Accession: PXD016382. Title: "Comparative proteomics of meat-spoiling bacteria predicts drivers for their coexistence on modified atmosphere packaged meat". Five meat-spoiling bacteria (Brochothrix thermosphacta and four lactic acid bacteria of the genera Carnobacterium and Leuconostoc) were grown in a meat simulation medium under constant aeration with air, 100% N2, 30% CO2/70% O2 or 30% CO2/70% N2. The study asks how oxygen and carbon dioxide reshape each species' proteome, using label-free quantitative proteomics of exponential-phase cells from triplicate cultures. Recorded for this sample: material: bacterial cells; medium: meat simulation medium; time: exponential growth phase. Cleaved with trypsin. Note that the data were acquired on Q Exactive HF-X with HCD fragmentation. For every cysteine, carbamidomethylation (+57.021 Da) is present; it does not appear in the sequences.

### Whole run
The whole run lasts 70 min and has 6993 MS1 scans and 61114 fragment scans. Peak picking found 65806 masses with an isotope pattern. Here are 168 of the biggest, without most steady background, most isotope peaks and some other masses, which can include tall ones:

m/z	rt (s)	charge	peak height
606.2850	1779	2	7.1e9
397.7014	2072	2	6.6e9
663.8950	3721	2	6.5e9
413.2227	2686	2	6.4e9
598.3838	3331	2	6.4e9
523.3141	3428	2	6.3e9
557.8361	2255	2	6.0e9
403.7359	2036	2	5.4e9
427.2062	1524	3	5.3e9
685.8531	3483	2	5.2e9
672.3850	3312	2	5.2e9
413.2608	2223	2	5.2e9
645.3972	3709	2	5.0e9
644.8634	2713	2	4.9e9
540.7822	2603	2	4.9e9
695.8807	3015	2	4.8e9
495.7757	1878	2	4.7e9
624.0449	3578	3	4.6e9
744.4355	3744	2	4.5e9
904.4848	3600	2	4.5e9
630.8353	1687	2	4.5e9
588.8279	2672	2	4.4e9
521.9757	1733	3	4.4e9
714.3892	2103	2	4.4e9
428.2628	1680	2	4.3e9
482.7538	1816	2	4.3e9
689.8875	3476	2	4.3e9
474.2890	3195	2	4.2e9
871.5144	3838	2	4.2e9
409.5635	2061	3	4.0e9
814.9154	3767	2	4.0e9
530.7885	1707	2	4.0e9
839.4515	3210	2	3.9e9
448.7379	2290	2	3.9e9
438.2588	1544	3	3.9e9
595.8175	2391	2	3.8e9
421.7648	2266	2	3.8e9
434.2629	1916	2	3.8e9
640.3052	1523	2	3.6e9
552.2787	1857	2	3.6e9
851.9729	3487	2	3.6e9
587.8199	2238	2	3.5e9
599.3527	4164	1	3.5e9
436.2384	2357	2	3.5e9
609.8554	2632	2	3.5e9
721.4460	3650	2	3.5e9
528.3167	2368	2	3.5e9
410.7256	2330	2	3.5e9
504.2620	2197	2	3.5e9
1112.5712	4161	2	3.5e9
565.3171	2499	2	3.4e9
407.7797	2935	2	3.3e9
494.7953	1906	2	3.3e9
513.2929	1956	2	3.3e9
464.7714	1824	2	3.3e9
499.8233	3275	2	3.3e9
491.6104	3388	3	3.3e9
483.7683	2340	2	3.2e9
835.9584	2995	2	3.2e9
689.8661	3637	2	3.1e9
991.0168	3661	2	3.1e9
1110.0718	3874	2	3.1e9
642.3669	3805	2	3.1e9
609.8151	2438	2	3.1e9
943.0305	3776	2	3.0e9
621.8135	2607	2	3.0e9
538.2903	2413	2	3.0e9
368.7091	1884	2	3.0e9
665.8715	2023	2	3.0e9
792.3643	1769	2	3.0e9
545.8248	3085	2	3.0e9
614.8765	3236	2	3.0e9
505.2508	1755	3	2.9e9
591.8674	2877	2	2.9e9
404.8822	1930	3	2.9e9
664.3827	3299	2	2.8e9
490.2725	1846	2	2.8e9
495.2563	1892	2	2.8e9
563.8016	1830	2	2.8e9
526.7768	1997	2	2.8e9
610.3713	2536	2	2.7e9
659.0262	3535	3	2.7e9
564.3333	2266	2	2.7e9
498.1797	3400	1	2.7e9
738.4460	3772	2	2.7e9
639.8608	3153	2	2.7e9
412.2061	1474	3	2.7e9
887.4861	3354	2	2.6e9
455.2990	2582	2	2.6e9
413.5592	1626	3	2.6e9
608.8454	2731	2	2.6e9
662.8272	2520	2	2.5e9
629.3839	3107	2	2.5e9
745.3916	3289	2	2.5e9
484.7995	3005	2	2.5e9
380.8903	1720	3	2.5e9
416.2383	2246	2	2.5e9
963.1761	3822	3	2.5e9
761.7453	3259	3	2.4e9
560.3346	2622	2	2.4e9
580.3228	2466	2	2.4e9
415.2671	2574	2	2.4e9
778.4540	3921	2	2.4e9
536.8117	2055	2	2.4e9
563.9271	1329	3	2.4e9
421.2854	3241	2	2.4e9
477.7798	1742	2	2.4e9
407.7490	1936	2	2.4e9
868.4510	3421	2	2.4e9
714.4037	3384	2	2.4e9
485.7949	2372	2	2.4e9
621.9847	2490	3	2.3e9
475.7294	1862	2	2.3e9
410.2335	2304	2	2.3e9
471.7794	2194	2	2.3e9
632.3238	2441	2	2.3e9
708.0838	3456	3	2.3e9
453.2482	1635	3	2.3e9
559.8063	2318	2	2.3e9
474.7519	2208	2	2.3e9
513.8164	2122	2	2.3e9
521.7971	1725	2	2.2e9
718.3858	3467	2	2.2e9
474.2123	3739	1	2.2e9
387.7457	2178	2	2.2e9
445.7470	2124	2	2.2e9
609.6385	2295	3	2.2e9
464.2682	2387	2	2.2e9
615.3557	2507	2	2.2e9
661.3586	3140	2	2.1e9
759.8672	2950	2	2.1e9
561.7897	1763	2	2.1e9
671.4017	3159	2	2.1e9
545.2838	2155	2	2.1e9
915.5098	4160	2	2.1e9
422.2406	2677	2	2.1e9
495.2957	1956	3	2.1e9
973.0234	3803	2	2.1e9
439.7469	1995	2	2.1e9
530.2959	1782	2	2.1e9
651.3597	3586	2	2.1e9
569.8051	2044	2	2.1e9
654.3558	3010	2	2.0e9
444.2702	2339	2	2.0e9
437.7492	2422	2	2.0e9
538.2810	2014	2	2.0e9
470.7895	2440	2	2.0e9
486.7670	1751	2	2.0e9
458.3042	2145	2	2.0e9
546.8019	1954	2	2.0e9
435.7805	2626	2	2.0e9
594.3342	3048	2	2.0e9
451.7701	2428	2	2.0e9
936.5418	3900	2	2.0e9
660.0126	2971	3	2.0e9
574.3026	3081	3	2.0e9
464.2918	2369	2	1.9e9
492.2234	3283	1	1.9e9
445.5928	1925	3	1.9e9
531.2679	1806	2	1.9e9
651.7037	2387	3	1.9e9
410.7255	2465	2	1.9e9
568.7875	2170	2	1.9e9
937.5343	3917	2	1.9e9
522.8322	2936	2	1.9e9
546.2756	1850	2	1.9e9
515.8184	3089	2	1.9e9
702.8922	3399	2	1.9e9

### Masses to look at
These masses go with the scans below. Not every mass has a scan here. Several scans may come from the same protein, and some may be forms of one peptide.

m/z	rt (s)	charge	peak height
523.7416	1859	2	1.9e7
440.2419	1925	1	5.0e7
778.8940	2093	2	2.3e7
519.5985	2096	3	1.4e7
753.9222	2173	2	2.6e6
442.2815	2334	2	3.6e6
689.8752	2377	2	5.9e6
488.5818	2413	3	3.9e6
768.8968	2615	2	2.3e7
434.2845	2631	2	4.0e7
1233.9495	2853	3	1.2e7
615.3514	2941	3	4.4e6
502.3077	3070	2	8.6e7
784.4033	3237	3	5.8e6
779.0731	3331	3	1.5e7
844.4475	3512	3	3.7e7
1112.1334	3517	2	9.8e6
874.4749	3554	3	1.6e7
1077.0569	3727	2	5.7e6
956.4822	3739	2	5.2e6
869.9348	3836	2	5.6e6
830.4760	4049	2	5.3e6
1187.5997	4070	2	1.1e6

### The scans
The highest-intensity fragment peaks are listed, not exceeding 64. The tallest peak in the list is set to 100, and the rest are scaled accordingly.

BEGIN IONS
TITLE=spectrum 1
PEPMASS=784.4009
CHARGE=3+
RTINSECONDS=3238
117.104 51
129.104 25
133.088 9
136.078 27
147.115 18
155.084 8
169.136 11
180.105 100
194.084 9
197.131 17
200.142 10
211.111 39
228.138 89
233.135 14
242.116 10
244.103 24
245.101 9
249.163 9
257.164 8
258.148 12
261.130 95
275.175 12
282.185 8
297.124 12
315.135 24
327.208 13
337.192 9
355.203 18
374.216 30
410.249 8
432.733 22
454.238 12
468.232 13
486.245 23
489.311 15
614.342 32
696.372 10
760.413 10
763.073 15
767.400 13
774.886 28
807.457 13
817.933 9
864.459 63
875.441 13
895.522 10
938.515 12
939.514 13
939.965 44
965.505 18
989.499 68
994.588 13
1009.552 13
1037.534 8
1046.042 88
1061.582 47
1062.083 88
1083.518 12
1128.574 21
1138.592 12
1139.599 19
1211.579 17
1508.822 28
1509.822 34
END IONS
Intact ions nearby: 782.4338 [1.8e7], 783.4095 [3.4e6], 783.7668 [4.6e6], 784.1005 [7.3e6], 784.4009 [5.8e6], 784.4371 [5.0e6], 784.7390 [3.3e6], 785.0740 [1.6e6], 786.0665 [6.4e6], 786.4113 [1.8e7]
Possible peptides:
1) IM[+15.9949]IVEDDETIRDTISDTLQK, probability 90%
Source protein: DNA-binding response regulator (CKN69_08240, A0A2R7ZZC3)
Assigned peaks: 147.115 is y1, 275.175 is y2, 489.311 is y4, 760.413 is y13^2+, 817.933 is y14^2+, 875.441 is y15^2+, 939.965 is y16^2+, 989.499 is y17^2+, 1046.042 is y18^2+, 261.130 is b2, 374.216 is b3, 129.104 is y1-18, 257.164 is y2-18, 258.148 is y2-17, 1037.534 is y18-17^2+, 197.131 is b2-64, 233.135 is a2, 763.073 is parent-64^3+

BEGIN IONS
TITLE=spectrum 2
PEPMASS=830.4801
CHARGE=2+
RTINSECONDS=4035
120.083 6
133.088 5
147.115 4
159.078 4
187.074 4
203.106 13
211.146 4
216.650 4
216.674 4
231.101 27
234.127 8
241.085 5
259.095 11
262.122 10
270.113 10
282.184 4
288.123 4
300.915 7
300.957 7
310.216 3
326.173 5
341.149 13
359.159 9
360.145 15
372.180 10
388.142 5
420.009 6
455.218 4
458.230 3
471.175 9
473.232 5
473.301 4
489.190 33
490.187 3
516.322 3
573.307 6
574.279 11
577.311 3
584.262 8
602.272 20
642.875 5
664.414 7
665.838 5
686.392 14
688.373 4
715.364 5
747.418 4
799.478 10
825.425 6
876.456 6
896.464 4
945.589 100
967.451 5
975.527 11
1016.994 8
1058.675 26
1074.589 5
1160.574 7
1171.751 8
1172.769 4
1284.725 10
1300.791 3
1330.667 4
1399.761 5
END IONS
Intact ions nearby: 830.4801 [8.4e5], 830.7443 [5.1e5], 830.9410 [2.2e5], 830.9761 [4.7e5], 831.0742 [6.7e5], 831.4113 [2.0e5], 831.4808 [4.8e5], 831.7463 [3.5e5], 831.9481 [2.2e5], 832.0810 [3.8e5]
Possible peptides:
1) TEEEIIPAIYQLLK, probability 99%
Source protein: Diacylglycerol glucosyltransferase (CKN69_12855, A0A5F0MDF2)
Assigned peaks: 147.115 is y1, 664.414 is y5, 945.589 is y8, 473.301 is y8^2+, 1058.675 is y9, 1171.751 is y10, 1300.791 is y11, 231.101 is b2, 360.145 is b3, 489.190 is b4, 602.272 is b5, 715.364 is b6, 471.175 is b4-18, 584.262 is b5-18, 203.106 is a2, 574.279 is a5, 211.146 is int IP, 241.085 is int EE-18, 259.095 is int EE, 282.184 is int IPA, 372.180 is int EEI, 388.142 is int EEE, 686.392 is int PAIYQL
Probably mixed in: NFDPLVVEGLVEAMK [z=2] - 262.122 is b2, 577.311 is y5, 747.418 is y7, 876.456 is y8, 975.527 is y9, 1399.761 is y13

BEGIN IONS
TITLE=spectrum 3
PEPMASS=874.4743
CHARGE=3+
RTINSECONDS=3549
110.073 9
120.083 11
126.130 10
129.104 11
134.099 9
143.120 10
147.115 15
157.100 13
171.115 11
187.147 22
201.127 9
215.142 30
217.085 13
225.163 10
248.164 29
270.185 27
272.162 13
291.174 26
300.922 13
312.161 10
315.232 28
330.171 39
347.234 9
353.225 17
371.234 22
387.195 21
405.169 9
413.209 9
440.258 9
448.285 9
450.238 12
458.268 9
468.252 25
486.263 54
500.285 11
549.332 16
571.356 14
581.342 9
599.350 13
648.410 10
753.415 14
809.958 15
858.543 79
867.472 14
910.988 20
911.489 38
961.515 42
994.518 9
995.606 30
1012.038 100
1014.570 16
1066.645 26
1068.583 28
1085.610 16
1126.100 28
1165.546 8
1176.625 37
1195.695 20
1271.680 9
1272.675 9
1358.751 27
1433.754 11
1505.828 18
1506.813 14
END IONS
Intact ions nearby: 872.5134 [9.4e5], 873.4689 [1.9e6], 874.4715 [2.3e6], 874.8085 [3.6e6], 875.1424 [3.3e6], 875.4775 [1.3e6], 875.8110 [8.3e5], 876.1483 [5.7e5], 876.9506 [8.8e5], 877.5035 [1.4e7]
Possible peptides:
1) VGITDITTSDLFYEAHPIVTTVTK, probability 99%
Source protein: Diacylglycerol glucosyltransferase (CKN69_12855, A0A5F0MDF2)
Assigned peaks: 147.115 is y1, 248.164 is y2, 347.234 is y3, 448.285 is y4, 549.332 is y5, 858.543 is y8, 995.606 is y9, 1066.645 is y10, 1195.695 is y11, 1358.751 is y12, 1505.828 is y13, 753.415 is y13^2+, 809.958 is y14^2+, 867.472 is y15^2+, 910.988 is y16^2+, 961.515 is y17^2+, 1012.038 is y18^2+, 1068.583 is y19^2+, 1126.100 is y20^2+, 1176.625 is y21^2+, 157.100 is b2, 270.185 is b3, 371.234 is b4, 486.263 is b5, 599.350 is b6, 353.225 is b4-18, 468.252 is b5-18, 581.342 is b6-18, 129.104 is a2, 458.268 is a5, 571.356 is a6, 143.120 is int GI-28, 171.115 is int GI, 187.147 is int IT-28, 201.127 is int VT, 215.142 is int IT, 217.085 is int TD, 312.161 is int ITD-18, 330.171 is int ITD, 387.195 is int GITD, 405.169 is int TTSD, 110.073 is imm. H, 120.083 is imm. F, 911.489 is y16^2+ 13C

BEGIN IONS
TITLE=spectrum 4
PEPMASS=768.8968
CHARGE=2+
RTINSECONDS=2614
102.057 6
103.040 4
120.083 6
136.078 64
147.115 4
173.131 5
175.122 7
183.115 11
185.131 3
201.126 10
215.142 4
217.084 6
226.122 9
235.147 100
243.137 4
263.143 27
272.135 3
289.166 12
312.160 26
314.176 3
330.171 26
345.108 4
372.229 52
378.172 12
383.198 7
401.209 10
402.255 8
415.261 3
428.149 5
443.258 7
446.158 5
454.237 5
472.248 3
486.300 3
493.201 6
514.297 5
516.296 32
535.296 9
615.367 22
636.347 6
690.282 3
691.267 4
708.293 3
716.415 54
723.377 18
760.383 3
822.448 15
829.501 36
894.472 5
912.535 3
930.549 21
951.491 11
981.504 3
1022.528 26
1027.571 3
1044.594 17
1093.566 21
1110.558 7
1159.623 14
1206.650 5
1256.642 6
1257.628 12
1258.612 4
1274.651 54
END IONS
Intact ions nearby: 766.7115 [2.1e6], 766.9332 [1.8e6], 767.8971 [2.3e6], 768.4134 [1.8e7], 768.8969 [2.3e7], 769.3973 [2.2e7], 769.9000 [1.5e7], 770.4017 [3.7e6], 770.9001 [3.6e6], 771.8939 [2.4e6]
Possible peptides:
1) YVDDNTLTVNINR, probability 99%
Source protein: DNA-binding response regulator (CKN69_08240, A0A2R7ZZC3)
Assigned peaks: 175.122 is y1, 289.166 is y2, 402.255 is y3, 516.296 is y4, 615.367 is y5, 716.415 is y6, 829.501 is y7, 930.549 is y8, 1044.594 is y9, 1159.623 is y10, 1274.651 is y11, 263.143 is b2, 378.172 is b3, 493.201 is b4, 708.293 is b6, 912.535 is y8-18, 1027.571 is y9-17, 1256.642 is y11-18, 1257.628 is y11-17, 690.282 is b6-18, 691.267 is b6-17, 235.147 is a2, 760.383 is parent-17^2+, 215.142 is int TL, 345.108 is int DDN, 415.261 is int TLTV, 446.158 is int DDNT, 136.078 is imm. Y
Probably mixed in: LSELAAEVSTYPQK [z=2] - 147.115 is y1, 201.126 is b2, 330.171 is b3, 372.229 is y3, 443.258 is b4, 514.297 is b5, 535.296 is y4, 636.347 is y5, 723.377 is y6, 822.448 is y7, 951.491 is y8, 1022.528 is y9, 1093.566 is y10, 1206.650 is y11

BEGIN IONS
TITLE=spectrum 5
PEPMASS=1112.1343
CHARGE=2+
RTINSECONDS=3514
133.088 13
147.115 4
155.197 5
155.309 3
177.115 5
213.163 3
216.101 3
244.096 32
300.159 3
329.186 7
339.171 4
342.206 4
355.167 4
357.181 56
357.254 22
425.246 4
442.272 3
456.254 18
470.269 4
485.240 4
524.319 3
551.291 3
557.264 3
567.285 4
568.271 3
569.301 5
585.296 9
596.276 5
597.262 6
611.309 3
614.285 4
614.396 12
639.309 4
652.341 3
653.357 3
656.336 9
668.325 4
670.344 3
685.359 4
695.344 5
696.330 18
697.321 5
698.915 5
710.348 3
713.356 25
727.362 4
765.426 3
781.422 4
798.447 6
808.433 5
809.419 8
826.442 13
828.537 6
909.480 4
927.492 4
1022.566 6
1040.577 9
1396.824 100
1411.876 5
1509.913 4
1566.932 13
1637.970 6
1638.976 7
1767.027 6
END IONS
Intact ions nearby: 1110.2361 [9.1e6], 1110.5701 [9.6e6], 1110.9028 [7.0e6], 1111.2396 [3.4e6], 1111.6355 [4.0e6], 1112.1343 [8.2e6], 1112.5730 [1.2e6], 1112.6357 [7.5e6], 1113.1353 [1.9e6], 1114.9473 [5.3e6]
Possible peptides:
1) NELVEAGIPQETITISGIPIK with an M+1 precursor, probability 99%
Source protein: Diacylglycerol glucosyltransferase (CKN69_12855, A0A5F0MDF2)
Assigned peaks: 147.115 is y1, 357.254 is y3, 614.396 is y6, 828.537 is y8, 1396.824 is y13, 698.915 is y13^2+, 1509.913 is y14, 1566.932 is y15, 1637.970 is y16, 1767.027 is y17, 244.096 is b2, 357.181 is b3, 456.254 is b4, 585.296 is b5, 656.336 is b6, 713.356 is b7, 826.442 is b8, 339.171 is b3-18, 567.285 is b5-18, 568.271 is b5-17, 639.309 is b6-17, 695.344 is b7-18, 696.330 is b7-17, 808.433 is b8-18, 809.419 is b8-17, 216.101 is a2, 329.186 is a3, 685.359 is a7, 798.447 is a8, 213.163 is int LV, 300.159 is int VEA, 342.206 is int ELV, 355.167 is int PQE, 569.301 is int PQETI, 1638.976 is y16 13C

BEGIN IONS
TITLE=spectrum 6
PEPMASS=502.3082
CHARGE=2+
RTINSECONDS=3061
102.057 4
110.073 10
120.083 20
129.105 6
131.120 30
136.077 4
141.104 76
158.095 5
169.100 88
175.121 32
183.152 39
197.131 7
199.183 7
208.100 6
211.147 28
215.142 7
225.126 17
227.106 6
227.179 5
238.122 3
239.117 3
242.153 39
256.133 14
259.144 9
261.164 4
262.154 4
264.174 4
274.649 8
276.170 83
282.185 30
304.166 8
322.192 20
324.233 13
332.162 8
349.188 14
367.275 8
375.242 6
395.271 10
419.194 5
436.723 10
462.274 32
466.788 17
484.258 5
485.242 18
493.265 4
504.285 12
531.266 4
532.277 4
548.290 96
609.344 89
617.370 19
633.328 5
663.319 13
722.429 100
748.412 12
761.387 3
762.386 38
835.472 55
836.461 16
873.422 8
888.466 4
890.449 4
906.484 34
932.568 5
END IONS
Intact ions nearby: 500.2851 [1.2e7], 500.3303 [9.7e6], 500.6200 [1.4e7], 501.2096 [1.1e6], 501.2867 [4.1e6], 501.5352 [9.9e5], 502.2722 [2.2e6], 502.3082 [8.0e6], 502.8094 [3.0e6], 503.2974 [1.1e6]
Possible peptides:
1) APILFISSR, probability 99%
Source protein: DNA-binding response regulator (CKN69_08240, A0A2R7ZZC3)
Assigned peaks: 175.121 is y1, 262.154 is y2, 349.188 is y3, 462.274 is y4, 609.344 is y5, 722.429 is y6, 932.568 is y8, 466.788 is y8^2+, 169.100 is b2, 282.185 is b3, 395.271 is b4, 158.095 is y1-17, 332.162 is y3-17, 264.174 is b3-18, 141.104 is a2, 367.275 is a4, 183.152 is int PI-28, 199.183 is int IL-28, 211.147 is int PI, 227.179 is int IL, 261.164 is int LF, 324.233 is int PIL, 120.083 is imm. F

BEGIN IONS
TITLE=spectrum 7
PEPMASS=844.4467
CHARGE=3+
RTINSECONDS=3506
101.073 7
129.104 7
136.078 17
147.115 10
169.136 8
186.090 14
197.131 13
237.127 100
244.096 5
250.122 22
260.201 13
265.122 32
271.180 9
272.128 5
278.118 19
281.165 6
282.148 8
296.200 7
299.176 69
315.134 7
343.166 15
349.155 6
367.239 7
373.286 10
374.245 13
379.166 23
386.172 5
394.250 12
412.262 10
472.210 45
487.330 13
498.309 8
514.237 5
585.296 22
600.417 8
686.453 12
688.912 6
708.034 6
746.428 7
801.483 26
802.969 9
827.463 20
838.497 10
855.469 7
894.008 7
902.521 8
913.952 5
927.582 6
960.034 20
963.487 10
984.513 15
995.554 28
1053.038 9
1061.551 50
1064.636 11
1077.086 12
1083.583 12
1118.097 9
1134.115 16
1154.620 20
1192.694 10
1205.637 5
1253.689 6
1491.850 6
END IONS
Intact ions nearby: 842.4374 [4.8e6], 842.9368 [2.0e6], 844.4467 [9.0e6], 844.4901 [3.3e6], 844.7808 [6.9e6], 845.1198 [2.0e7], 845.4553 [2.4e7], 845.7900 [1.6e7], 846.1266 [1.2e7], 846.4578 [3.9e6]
Possible peptides:
1) TYNYADQAIDAIQHNNVILNLK, probability 99%
Source protein: DNA-binding response regulator (CKN69_08240, A0A2R7ZZC3)
Assigned peaks: 147.115 is y1, 260.201 is y2, 374.245 is y3, 487.330 is y4, 600.417 is y5, 927.582 is y8, 1064.636 is y9, 1192.694 is y10, 688.912 is y12^2+, 1491.850 is y13, 746.428 is y13^2+, 802.969 is y14^2+, 838.497 is y15^2+, 902.521 is y16^2+, 960.034 is y17^2+, 995.554 is y18^2+, 1077.086 is y19^2+, 1134.115 is y20^2+, 265.122 is b2, 379.166 is b3, 129.104 is y1-18, 894.008 is y16-17^2+, 237.127 is a2, 315.134 is int ADQ, 349.155 is int NYA, 386.172 is int ADQA, 101.073 is imm. Q, 136.078 is imm. Y
Probably mixed in: QGIIPVVNENDTVAVEELDHLTK [z=3] - 186.090 is b2, 299.176 is b3, 412.262 is b4, 498.309 is y4, 855.469 is y7, 984.513 is y8, 1083.583 is y9, 1154.620 is y10, 1253.689 is y11

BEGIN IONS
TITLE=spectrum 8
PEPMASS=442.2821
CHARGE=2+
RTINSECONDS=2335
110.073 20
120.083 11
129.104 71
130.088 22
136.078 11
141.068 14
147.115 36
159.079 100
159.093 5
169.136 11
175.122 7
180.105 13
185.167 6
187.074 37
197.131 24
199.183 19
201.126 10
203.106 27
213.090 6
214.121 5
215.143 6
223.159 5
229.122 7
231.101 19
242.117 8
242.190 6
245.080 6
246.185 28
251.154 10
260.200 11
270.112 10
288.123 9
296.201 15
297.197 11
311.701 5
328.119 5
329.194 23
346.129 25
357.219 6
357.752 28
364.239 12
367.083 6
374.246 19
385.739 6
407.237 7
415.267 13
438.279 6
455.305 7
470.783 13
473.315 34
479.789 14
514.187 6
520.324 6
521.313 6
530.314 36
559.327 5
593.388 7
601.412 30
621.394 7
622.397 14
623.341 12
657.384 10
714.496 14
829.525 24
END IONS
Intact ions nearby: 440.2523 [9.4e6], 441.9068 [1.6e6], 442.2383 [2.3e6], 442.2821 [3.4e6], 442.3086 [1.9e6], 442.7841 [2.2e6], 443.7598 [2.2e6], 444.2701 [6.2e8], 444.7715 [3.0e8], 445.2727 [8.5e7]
Possible peptides:
1) LLHLLM[+15.9949]K, probability 95%
Source protein: DNA-binding response regulator (CKN69_08240, A0A2R7ZZC3)
Assigned peaks: 147.115 is y1, 407.237 is y3, 520.324 is y4, 657.384 is y5, 329.194 is y5^2+, 385.739 is y6^2+, 364.239 is b3, 129.104 is y1-18, 130.088 is y1-17, 593.388 is y5-64, 297.197 is y5-64^2+, 199.183 is a2, 110.073 is imm. H

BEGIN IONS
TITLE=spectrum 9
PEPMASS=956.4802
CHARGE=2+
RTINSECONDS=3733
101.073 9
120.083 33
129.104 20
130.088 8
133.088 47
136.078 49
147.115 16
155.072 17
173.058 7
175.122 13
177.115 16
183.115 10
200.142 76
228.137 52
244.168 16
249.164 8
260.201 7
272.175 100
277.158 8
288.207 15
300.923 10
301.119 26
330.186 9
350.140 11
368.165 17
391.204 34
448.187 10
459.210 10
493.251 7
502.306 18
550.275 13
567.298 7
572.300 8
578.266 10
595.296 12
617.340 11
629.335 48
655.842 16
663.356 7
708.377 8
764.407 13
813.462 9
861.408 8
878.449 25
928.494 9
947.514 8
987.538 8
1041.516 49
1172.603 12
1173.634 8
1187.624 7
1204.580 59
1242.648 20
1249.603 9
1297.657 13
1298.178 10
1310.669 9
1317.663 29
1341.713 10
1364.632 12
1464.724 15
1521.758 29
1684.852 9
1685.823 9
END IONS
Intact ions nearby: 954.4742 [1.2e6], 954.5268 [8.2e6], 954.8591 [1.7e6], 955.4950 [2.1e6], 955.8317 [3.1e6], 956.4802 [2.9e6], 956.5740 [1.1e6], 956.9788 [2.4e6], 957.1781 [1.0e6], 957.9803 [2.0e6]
Possible peptides:
1) NLYGFLYYNFDNQLK, probability 99%
Source protein: Diacylglycerol glucosyltransferase (CKN69_12855, A0A5F0MDF2)
Assigned peaks: 147.115 is y1, 260.201 is y2, 502.306 is y4, 617.340 is y5, 764.407 is y6, 878.449 is y7, 1041.516 is y8, 1204.580 is y9, 1317.663 is y10, 1464.724 is y11, 1521.758 is y12, 228.137 is b2, 391.204 is b3, 595.296 is b5, 708.377 is b6, 129.104 is y1-18, 130.088 is y1-17, 578.266 is b5-17, 200.142 is a2, 567.298 is a5, 249.164 is int LY-28, 277.158 is int LY, 368.165 is int YGF, 101.073 is imm. Q, 120.083 is imm. F, 136.078 is imm. Y

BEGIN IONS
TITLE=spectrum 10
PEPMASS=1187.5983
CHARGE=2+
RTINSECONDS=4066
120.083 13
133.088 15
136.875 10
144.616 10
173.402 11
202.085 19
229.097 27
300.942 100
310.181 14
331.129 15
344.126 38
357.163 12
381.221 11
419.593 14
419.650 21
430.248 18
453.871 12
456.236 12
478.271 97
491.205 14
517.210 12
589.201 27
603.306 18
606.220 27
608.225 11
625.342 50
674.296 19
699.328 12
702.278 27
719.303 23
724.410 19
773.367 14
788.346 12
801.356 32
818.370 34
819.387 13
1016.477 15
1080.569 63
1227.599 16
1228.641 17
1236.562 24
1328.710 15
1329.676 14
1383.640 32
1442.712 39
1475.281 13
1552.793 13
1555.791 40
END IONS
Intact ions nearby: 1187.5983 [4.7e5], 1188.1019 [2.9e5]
Possible peptides:
1) NNDFDLVINTFPMQVFPAYK with an M+1 precursor, probability 99%
Source protein: Diacylglycerol glucosyltransferase (CKN69_12855, A0A5F0MDF2)
Assigned peaks: 310.181 is y2, 381.221 is y3, 478.271 is y4, 625.342 is y5, 724.410 is y6, 1080.569 is y9, 1227.599 is y10, 1328.710 is y11, 1442.712 is y12, 1555.791 is y13, 229.097 is b2, 344.126 is b3, 606.220 is b5, 719.303 is b6, 818.370 is b7, 589.201 is b5-17, 702.278 is b6-17, 801.356 is b7-17, 357.163 is int PMQ, 120.083 is imm. F

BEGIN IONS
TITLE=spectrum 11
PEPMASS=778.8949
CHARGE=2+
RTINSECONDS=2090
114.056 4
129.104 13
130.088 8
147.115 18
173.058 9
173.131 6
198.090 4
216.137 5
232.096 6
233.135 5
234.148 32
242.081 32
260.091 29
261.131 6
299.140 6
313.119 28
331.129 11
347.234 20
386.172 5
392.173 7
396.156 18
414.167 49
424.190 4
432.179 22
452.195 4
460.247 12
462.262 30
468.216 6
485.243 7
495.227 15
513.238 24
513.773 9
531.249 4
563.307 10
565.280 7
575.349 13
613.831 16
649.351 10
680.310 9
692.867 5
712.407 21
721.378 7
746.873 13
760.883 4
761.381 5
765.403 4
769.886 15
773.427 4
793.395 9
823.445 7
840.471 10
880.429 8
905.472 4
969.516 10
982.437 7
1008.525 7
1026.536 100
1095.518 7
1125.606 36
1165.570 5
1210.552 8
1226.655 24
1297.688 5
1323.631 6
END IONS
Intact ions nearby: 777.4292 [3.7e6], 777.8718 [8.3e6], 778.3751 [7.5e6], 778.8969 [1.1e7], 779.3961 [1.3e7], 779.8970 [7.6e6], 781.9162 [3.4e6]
Possible peptides:
1) DGSATVGEQHIDLSK, probability 99%
Source protein: DNA-binding response regulator (CKN69_08240, A0A2R7ZZC3)
Assigned peaks: 147.115 is y1, 234.148 is y2, 347.234 is y3, 462.262 is y4, 575.349 is y5, 712.407 is y6, 840.471 is y7, 969.516 is y8, 1026.536 is y9, 513.773 is y9^2+, 1125.606 is y10, 563.307 is y10^2+, 1226.655 is y11, 613.831 is y11^2+, 1297.688 is y12, 649.351 is y12^2+, 692.867 is y13^2+, 721.378 is y14^2+, 173.058 is b2, 260.091 is b3, 331.129 is b4, 432.179 is b5, 531.249 is b6, 982.437 is b10, 1095.518 is b11, 1210.552 is b12, 1323.631 is b13, 129.104 is y1-18, 130.088 is y1-17, 216.137 is y2-18, 823.445 is y7-17, 1008.525 is y9-18, 242.081 is b3-18, 313.119 is b4-18, 414.167 is b5-18, 513.238 is b6-18, 232.096 is a3, 769.886 is parent-18^2+, 452.195 is int GEQH

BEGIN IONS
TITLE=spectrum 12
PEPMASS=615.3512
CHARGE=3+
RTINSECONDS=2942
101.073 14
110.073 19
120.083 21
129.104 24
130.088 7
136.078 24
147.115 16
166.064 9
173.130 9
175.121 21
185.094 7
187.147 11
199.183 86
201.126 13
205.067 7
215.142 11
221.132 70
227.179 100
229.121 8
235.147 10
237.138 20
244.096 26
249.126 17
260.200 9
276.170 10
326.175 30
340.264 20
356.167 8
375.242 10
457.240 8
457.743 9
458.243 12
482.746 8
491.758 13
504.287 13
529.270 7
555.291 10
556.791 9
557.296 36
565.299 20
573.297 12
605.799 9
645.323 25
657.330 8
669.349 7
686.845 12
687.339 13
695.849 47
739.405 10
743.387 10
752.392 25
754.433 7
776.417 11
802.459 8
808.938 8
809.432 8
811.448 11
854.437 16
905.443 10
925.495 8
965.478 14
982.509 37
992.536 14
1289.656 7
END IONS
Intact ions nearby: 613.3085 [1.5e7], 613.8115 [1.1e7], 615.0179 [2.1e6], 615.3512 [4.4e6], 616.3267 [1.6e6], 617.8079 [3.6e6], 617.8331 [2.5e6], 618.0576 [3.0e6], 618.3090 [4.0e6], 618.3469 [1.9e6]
Possible peptides:
1) ILILTGSYGNGHLEVTR with an M+1 precursor, probability 99%
Source protein: Diacylglycerol glucosyltransferase (CKN69_12855, A0A5F0MDF2)
Assigned peaks: 175.121 is y1, 276.170 is y2, 375.242 is y3, 504.287 is y4, 754.433 is y6, 811.448 is y7, 925.495 is y8, 982.509 is y9, 491.758 is y9^2+, 573.297 is y10^2+, 1289.656 is y12, 645.323 is y12^2+, 695.849 is y13^2+, 752.392 is y14^2+, 808.938 is y15^2+, 227.179 is b2, 340.264 is b3, 686.845 is y13-18^2+, 687.339 is y13-17^2+, 743.387 is y14-18^2+, 199.183 is a2, 173.130 is int VT-28, 187.147 is int LT-28, 201.126 is int VT, 215.142 is int LT, 229.121 is int EV, 110.073 is imm. H, 136.078 is imm. Y, 809.432 is y15^2+ 13C

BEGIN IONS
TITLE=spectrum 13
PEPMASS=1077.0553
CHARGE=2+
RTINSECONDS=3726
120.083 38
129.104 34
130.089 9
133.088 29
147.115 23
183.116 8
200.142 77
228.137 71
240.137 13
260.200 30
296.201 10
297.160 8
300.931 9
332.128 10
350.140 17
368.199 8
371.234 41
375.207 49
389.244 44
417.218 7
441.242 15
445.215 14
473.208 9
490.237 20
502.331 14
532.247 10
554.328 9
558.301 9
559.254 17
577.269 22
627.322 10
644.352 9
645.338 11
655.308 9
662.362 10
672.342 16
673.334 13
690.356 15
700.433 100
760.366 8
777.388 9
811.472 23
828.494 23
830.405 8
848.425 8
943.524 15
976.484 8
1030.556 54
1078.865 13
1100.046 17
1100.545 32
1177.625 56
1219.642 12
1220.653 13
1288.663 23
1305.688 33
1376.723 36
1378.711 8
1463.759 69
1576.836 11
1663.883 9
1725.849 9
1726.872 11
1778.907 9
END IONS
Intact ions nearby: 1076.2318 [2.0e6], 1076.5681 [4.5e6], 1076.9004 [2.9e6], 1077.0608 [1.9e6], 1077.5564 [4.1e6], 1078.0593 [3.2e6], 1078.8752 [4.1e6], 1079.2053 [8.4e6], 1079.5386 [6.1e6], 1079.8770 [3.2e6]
Possible peptides:
1) NLFDSLSAQFSDQPTIEIK, probability 99%
Source protein: Diacylglycerol glucosyltransferase (CKN69_12855, A0A5F0MDF2)
Assigned peaks: 147.115 is y1, 260.200 is y2, 389.244 is y3, 502.331 is y4, 700.433 is y6, 828.494 is y7, 943.524 is y8, 1030.556 is y9, 1177.625 is y10, 1305.688 is y11, 1376.723 is y12, 1463.759 is y13, 1576.836 is y14, 1663.883 is y15, 1778.907 is y16, 228.137 is b2, 375.207 is b3, 490.237 is b4, 577.269 is b5, 690.356 is b6, 777.388 is b7, 848.425 is b8, 976.484 is b9, 129.104 is y1-18, 130.089 is y1-17, 371.234 is y3-18, 811.472 is y7-17, 1288.663 is y11-17, 473.208 is b4-17, 559.254 is b5-18, 672.342 is b6-18, 673.334 is b6-17, 760.366 is b7-17, 200.142 is a2, 662.362 is a6, 332.128 is int FDS-18, 350.140 is int FDS, 441.242 is int PTIE, 554.328 is int PTIEI, 120.083 is imm. F

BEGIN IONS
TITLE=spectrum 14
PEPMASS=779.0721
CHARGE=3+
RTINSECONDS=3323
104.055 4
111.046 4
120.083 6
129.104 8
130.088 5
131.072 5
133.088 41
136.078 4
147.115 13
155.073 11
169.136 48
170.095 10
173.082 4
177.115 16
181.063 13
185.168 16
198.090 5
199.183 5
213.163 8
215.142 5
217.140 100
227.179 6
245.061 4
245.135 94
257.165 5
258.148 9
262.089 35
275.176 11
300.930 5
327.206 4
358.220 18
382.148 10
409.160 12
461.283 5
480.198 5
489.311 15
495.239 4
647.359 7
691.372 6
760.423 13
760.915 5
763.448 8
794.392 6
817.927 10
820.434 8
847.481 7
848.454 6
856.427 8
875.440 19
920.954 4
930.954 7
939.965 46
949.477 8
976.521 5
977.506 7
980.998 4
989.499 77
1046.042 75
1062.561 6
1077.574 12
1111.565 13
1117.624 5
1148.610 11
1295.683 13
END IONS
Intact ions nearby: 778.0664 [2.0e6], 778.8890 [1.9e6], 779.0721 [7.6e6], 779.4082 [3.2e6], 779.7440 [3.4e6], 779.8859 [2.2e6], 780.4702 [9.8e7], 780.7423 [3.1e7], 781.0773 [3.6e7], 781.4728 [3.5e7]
Relative to scan 1, the neutral mass is about 15.99 Da lighter. Recurring here: that scan's y1, y2, y4, y14^2+, y15^2+, y16^2+, y17^2+ and y18^2+. Shifted by that mass: scan 1's b3 to 358.220.
Possible peptides:
1) IMIVEDDETIRDTISDTLQK, probability 99%
Source protein: DNA-binding response regulator (CKN69_08240, A0A2R7ZZC3)
Assigned peaks: 147.115 is y1, 275.176 is y2, 489.311 is y4, 691.372 is y6, 817.927 is y14^2+, 875.440 is y15^2+, 939.965 is y16^2+, 989.499 is y17^2+, 1046.042 is y18^2+, 1111.565 is y19^2+, 245.135 is b2, 358.220 is b3, 129.104 is y1-18, 130.088 is y1-17, 257.165 is y2-18, 258.148 is y2-17, 930.954 is y16-18^2+, 217.140 is a2, 185.168 is int IV-28, 213.163 is int IV, 215.142 is int TI, 104.055 is imm. M
Probably mixed in: NM[+15.9949]FATESIWNSIK [z=2] - 262.089 is b2, 409.160 is b3, 480.198 is b4, 647.359 is y5, 847.481 is y7, 976.521 is y8, 1077.574 is y9, 1148.610 is y10, 1295.683 is y11

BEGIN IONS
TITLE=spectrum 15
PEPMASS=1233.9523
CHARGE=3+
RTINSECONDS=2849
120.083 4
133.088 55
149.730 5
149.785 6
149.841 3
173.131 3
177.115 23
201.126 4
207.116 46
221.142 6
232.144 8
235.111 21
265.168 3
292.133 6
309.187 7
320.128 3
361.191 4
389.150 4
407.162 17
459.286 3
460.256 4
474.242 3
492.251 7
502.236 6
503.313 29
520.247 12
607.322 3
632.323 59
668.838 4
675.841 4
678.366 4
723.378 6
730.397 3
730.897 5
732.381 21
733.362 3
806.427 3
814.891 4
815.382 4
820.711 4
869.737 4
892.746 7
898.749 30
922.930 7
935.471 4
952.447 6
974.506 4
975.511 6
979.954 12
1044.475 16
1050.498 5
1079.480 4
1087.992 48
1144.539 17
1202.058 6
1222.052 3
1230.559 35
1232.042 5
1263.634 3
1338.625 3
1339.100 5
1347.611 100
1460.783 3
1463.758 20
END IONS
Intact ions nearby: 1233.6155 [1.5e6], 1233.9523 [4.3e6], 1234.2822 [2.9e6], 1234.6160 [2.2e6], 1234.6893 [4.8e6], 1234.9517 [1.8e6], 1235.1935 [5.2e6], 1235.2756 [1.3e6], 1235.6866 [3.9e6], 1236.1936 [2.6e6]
Possible peptides: not identified

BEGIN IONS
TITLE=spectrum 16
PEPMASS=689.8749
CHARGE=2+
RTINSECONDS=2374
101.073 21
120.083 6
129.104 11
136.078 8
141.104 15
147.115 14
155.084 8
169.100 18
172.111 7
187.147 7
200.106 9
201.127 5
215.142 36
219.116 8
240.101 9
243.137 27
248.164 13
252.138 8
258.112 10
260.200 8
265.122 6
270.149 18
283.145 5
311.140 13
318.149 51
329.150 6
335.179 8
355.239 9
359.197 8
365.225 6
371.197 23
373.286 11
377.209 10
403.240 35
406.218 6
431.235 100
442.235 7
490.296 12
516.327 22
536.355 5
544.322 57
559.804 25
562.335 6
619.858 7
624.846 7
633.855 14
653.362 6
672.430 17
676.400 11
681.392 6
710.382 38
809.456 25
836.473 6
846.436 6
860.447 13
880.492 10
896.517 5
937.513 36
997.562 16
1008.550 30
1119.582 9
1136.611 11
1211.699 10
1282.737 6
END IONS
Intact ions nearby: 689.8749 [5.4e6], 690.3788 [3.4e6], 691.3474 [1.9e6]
Possible peptides:
1) IEQAGAVGYIETK, probability 99%
Source protein: DNA-binding response regulator (CKN69_08240, A0A2R7ZZC3)
Assigned peaks: 147.115 is y1, 248.164 is y2, 377.209 is y3, 490.296 is y4, 653.362 is y5, 710.382 is y6, 809.456 is y7, 880.492 is y8, 937.513 is y9, 1008.550 is y10, 1136.611 is y11, 243.137 is b2, 371.197 is b3, 442.235 is b4, 129.104 is y1-18, 359.197 is y3-18, 1119.582 is y11-17, 559.804 is y11-18^2+, 215.142 is a2, 200.106 is int AGA, 311.140 is int EQA-18, 329.150 is int EQA, 101.073 is imm. Q, 136.078 is imm. Y

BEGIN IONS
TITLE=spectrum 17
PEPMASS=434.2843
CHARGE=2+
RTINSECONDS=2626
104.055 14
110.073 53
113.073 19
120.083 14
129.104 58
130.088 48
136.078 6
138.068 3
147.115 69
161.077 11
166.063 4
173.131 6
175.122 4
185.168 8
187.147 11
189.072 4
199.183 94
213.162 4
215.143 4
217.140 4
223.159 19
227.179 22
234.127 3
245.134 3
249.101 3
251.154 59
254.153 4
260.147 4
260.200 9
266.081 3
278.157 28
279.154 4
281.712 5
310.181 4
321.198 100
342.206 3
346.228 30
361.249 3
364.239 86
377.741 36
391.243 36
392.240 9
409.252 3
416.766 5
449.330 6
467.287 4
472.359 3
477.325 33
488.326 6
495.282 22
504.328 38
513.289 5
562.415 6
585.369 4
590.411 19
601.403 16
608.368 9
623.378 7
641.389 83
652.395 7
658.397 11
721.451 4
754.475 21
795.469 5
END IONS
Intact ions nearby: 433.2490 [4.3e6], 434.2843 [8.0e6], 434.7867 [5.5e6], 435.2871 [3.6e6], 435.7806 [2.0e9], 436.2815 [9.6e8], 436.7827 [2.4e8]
Relative to scan 8, this peptide measures about 16.00 Da lighter. Recurring here: scan 8's b3 and y1. Shifted by that mass, divided by the ion's charge: scan 8's y3 to 391.243, y4 to 504.328, y5 to 641.389, y5^2+ to 321.198, y6^2+ to 377.741.
Possible peptides:
1) LLHLLMK, probability 99%
Source protein: DNA-binding response regulator (CKN69_08240, A0A2R7ZZC3)
Assigned peaks: 147.115 is y1, 278.157 is y2, 391.243 is y3, 504.328 is y4, 641.389 is y5, 321.198 is y5^2+, 754.475 is y6, 377.741 is y6^2+, 227.179 is b2, 364.239 is b3, 477.325 is b4, 590.411 is b5, 721.451 is b6, 129.104 is y1-18, 130.088 is y1-17, 260.147 is y2-18, 346.228 is b3-18, 199.183 is a2, 449.330 is a4, 562.415 is a5, 217.140 is int LM-28, 223.159 is int LH-28, 245.134 is int LM, 251.154 is int LH, 495.282 is int HLLM, 104.055 is imm. M, 110.073 is imm. H

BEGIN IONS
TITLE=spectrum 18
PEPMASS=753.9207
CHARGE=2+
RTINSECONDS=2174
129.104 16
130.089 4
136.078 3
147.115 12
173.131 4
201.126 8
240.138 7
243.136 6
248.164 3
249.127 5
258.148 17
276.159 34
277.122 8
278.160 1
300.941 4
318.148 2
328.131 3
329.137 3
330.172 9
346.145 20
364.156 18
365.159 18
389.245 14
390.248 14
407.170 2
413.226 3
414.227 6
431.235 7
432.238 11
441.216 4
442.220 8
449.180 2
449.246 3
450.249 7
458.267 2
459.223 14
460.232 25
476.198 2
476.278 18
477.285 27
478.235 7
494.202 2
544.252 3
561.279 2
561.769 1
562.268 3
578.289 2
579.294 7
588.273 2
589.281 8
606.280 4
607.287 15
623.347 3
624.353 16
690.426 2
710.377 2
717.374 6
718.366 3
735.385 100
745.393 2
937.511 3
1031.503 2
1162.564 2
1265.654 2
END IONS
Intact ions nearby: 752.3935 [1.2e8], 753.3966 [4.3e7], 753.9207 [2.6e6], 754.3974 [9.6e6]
Against scan 16, the neutral mass is about 128.09 Da heavier. The peaks in common include that scan's y1, y2, y6 and y9.
Possible peptides:
1) KIEQAGAVGYIETK, probability 90%
Source protein: DNA-binding response regulator (CKN69_08240, A0A2R7ZZC3)
Assigned peaks: 147.115 is y1, 248.164 is y2, 710.377 is y6, 937.511 is y9, 1265.654 is y12, 129.104 is y1-18, 130.089 is y1-17, 432.238 is y8-17^2+, 136.078 is imm. Y

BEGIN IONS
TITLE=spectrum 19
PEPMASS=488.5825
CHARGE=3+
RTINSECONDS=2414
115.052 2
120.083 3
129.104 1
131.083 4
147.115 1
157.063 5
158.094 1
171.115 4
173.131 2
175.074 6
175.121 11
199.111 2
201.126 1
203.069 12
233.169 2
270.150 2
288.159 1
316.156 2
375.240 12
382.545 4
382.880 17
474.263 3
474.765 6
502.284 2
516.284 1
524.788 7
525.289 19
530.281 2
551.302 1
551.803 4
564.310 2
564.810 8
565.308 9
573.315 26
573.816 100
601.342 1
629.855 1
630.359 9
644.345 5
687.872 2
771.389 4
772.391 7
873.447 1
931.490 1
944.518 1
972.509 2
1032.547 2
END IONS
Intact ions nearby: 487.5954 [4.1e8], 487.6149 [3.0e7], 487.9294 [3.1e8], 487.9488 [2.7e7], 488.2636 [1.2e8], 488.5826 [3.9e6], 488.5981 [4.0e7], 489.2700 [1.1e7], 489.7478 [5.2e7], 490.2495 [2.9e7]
Possible peptides: unidentified

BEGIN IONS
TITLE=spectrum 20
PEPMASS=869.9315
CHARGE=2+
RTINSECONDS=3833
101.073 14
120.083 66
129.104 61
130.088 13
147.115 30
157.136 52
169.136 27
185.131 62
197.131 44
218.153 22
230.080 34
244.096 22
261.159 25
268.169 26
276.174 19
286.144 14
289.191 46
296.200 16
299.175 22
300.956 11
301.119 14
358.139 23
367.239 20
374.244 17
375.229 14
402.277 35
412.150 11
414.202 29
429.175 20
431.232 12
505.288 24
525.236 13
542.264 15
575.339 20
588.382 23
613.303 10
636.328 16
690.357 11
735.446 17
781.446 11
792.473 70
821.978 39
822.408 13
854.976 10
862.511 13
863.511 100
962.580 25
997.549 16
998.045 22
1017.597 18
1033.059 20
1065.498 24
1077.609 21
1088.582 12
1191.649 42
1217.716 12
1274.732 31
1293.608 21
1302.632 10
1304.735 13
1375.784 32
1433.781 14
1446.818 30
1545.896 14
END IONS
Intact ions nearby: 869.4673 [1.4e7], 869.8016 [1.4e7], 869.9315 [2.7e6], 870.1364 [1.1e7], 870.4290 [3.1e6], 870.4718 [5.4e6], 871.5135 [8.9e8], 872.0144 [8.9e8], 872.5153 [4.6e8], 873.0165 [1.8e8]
Possible peptides:
1) LGFQDLDQWMMLNK, probability 98%
Source protein: GNAT family N-acetyltransferase (CKN69_06790, A0A7Z8CYK1)
Assigned peaks: 147.115 is y1, 261.159 is y2, 374.244 is y3, 505.288 is y4, 636.328 is y5, 822.408 is y6, 1065.498 is y8, 1293.608 is y10, 129.104 is y1-18, 130.088 is y1-17, 101.073 is imm. Q, 120.083 is imm. F

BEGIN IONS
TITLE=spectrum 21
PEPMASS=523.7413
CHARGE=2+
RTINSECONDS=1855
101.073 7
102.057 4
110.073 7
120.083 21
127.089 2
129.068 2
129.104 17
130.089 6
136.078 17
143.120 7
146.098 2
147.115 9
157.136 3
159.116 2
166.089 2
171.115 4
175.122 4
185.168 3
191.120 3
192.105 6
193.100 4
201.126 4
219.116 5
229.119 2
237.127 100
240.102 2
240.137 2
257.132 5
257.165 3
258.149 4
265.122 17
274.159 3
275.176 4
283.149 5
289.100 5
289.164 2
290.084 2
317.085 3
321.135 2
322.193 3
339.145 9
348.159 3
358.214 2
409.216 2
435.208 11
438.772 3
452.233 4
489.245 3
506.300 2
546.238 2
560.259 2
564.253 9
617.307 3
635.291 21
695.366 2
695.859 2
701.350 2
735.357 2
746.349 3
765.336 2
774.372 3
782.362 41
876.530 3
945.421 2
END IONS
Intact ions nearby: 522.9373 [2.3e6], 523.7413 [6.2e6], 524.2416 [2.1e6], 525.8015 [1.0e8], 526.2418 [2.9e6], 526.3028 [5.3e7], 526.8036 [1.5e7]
Possible peptides:
1) TYFAECQK, probability 99%
Source protein: GNAT family N-acetyltransferase (CKN69_06790, A0A7Z8CYK1)
Assigned peaks: 147.115 is y1, 275.176 is y2, 435.208 is y3, 564.253 is y4, 635.291 is y5, 782.362 is y6, 945.421 is y7, 265.122 is b2, 129.104 is y1-18, 130.089 is y1-17, 257.165 is y2-18, 258.149 is y2-17, 546.238 is y4-18, 765.336 is y6-17, 237.127 is a2, 191.120 is int FA-28, 219.116 is int FA, 289.100 is int CQ, 290.084 is int EC, 348.159 is int FAE, 101.073 is imm. Q, 102.057 is imm. E, 120.083 is imm. F, 136.078 is imm. Y

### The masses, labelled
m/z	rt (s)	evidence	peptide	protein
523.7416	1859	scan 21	TYFAECQK	GNAT family N-acetyltransferase (A0A7Z8CYK1)
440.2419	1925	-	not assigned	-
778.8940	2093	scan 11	DGSATVGEQHIDLSK	DNA-binding response regulator (A0A2R7ZZC3)
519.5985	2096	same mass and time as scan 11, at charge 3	DGSATVGEQHIDLSK	DNA-binding response regulator (A0A2R7ZZC3)
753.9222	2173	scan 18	KIEQAGAVGYIETK	DNA-binding response regulator (A0A2R7ZZC3)
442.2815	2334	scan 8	LLHLLM[+15.9949]K	DNA-binding response regulator (A0A2R7ZZC3)
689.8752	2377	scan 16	IEQAGAVGYIETK	DNA-binding response regulator (A0A2R7ZZC3)
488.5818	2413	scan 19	not assigned	-
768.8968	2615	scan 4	YVDDNTLTVNINR	DNA-binding response regulator (A0A2R7ZZC3)
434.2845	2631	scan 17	LLHLLMK	DNA-binding response regulator (A0A2R7ZZC3)
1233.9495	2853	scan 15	not assigned	-
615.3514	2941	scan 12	ILILTGSYGNGHLEVTR with an M+1 precursor	Diacylglycerol glucosyltransferase (A0A5F0MDF2)
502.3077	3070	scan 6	APILFISSR	DNA-binding response regulator (A0A2R7ZZC3)
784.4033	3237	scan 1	IM[+15.9949]IVEDDETIRDTISDTLQK	DNA-binding response regulator (A0A2R7ZZC3)
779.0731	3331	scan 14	IMIVEDDETIRDTISDTLQK	DNA-binding response regulator (A0A2R7ZZC3)
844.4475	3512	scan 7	TYNYADQAIDAIQHNNVILNLK	DNA-binding response regulator (A0A2R7ZZC3)
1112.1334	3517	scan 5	NELVEAGIPQETITISGIPIK with an M+1 precursor	Diacylglycerol glucosyltransferase (A0A5F0MDF2)
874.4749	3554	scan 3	VGITDITTSDLFYEAHPIVTTVTK	Diacylglycerol glucosyltransferase (A0A5F0MDF2)
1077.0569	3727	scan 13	NLFDSLSAQFSDQPTIEIK	Diacylglycerol glucosyltransferase (A0A5F0MDF2)
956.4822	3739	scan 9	NLYGFLYYNFDNQLK	Diacylglycerol glucosyltransferase (A0A5F0MDF2)
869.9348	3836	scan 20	LGFQDLDQWMMLNK	GNAT family N-acetyltransferase (A0A7Z8CYK1)
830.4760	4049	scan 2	TEEEIIPAIYQLLK	Diacylglycerol glucosyltransferase (A0A5F0MDF2)
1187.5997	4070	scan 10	NNDFDLVINTFPMQVFPAYK with an M+1 precursor	Diacylglycerol glucosyltransferase (A0A5F0MDF2)

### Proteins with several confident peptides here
- Scans 1, 4, 6, 7, 8, 11, 14, 16, 17 and 18: 8 peptides of DNA-binding response regulator (CKN69_08240, A0A2R7ZZC3). These scans cover residues 4-23, 73-81, 119-155, 160-166, 187-199 and 203-216 of its 224 residues.
- Scans 2, 3, 5, 9, 10, 12 and 13: 7 peptides of Diacylglycerol glucosyltransferase (CKN69_12855, A0A5F0MDF2). These scans cover residues 11-27, 36-59, 71-85, 107-126, 165-185, 245-263 and 326-339 of its 380 residues.
- Scans 20 and 21: 2 peptides of GNAT family N-acetyltransferase (CKN69_06790, A0A7Z8CYK1). These scans cover residues 112-119 and 244-257 of its 258 residues.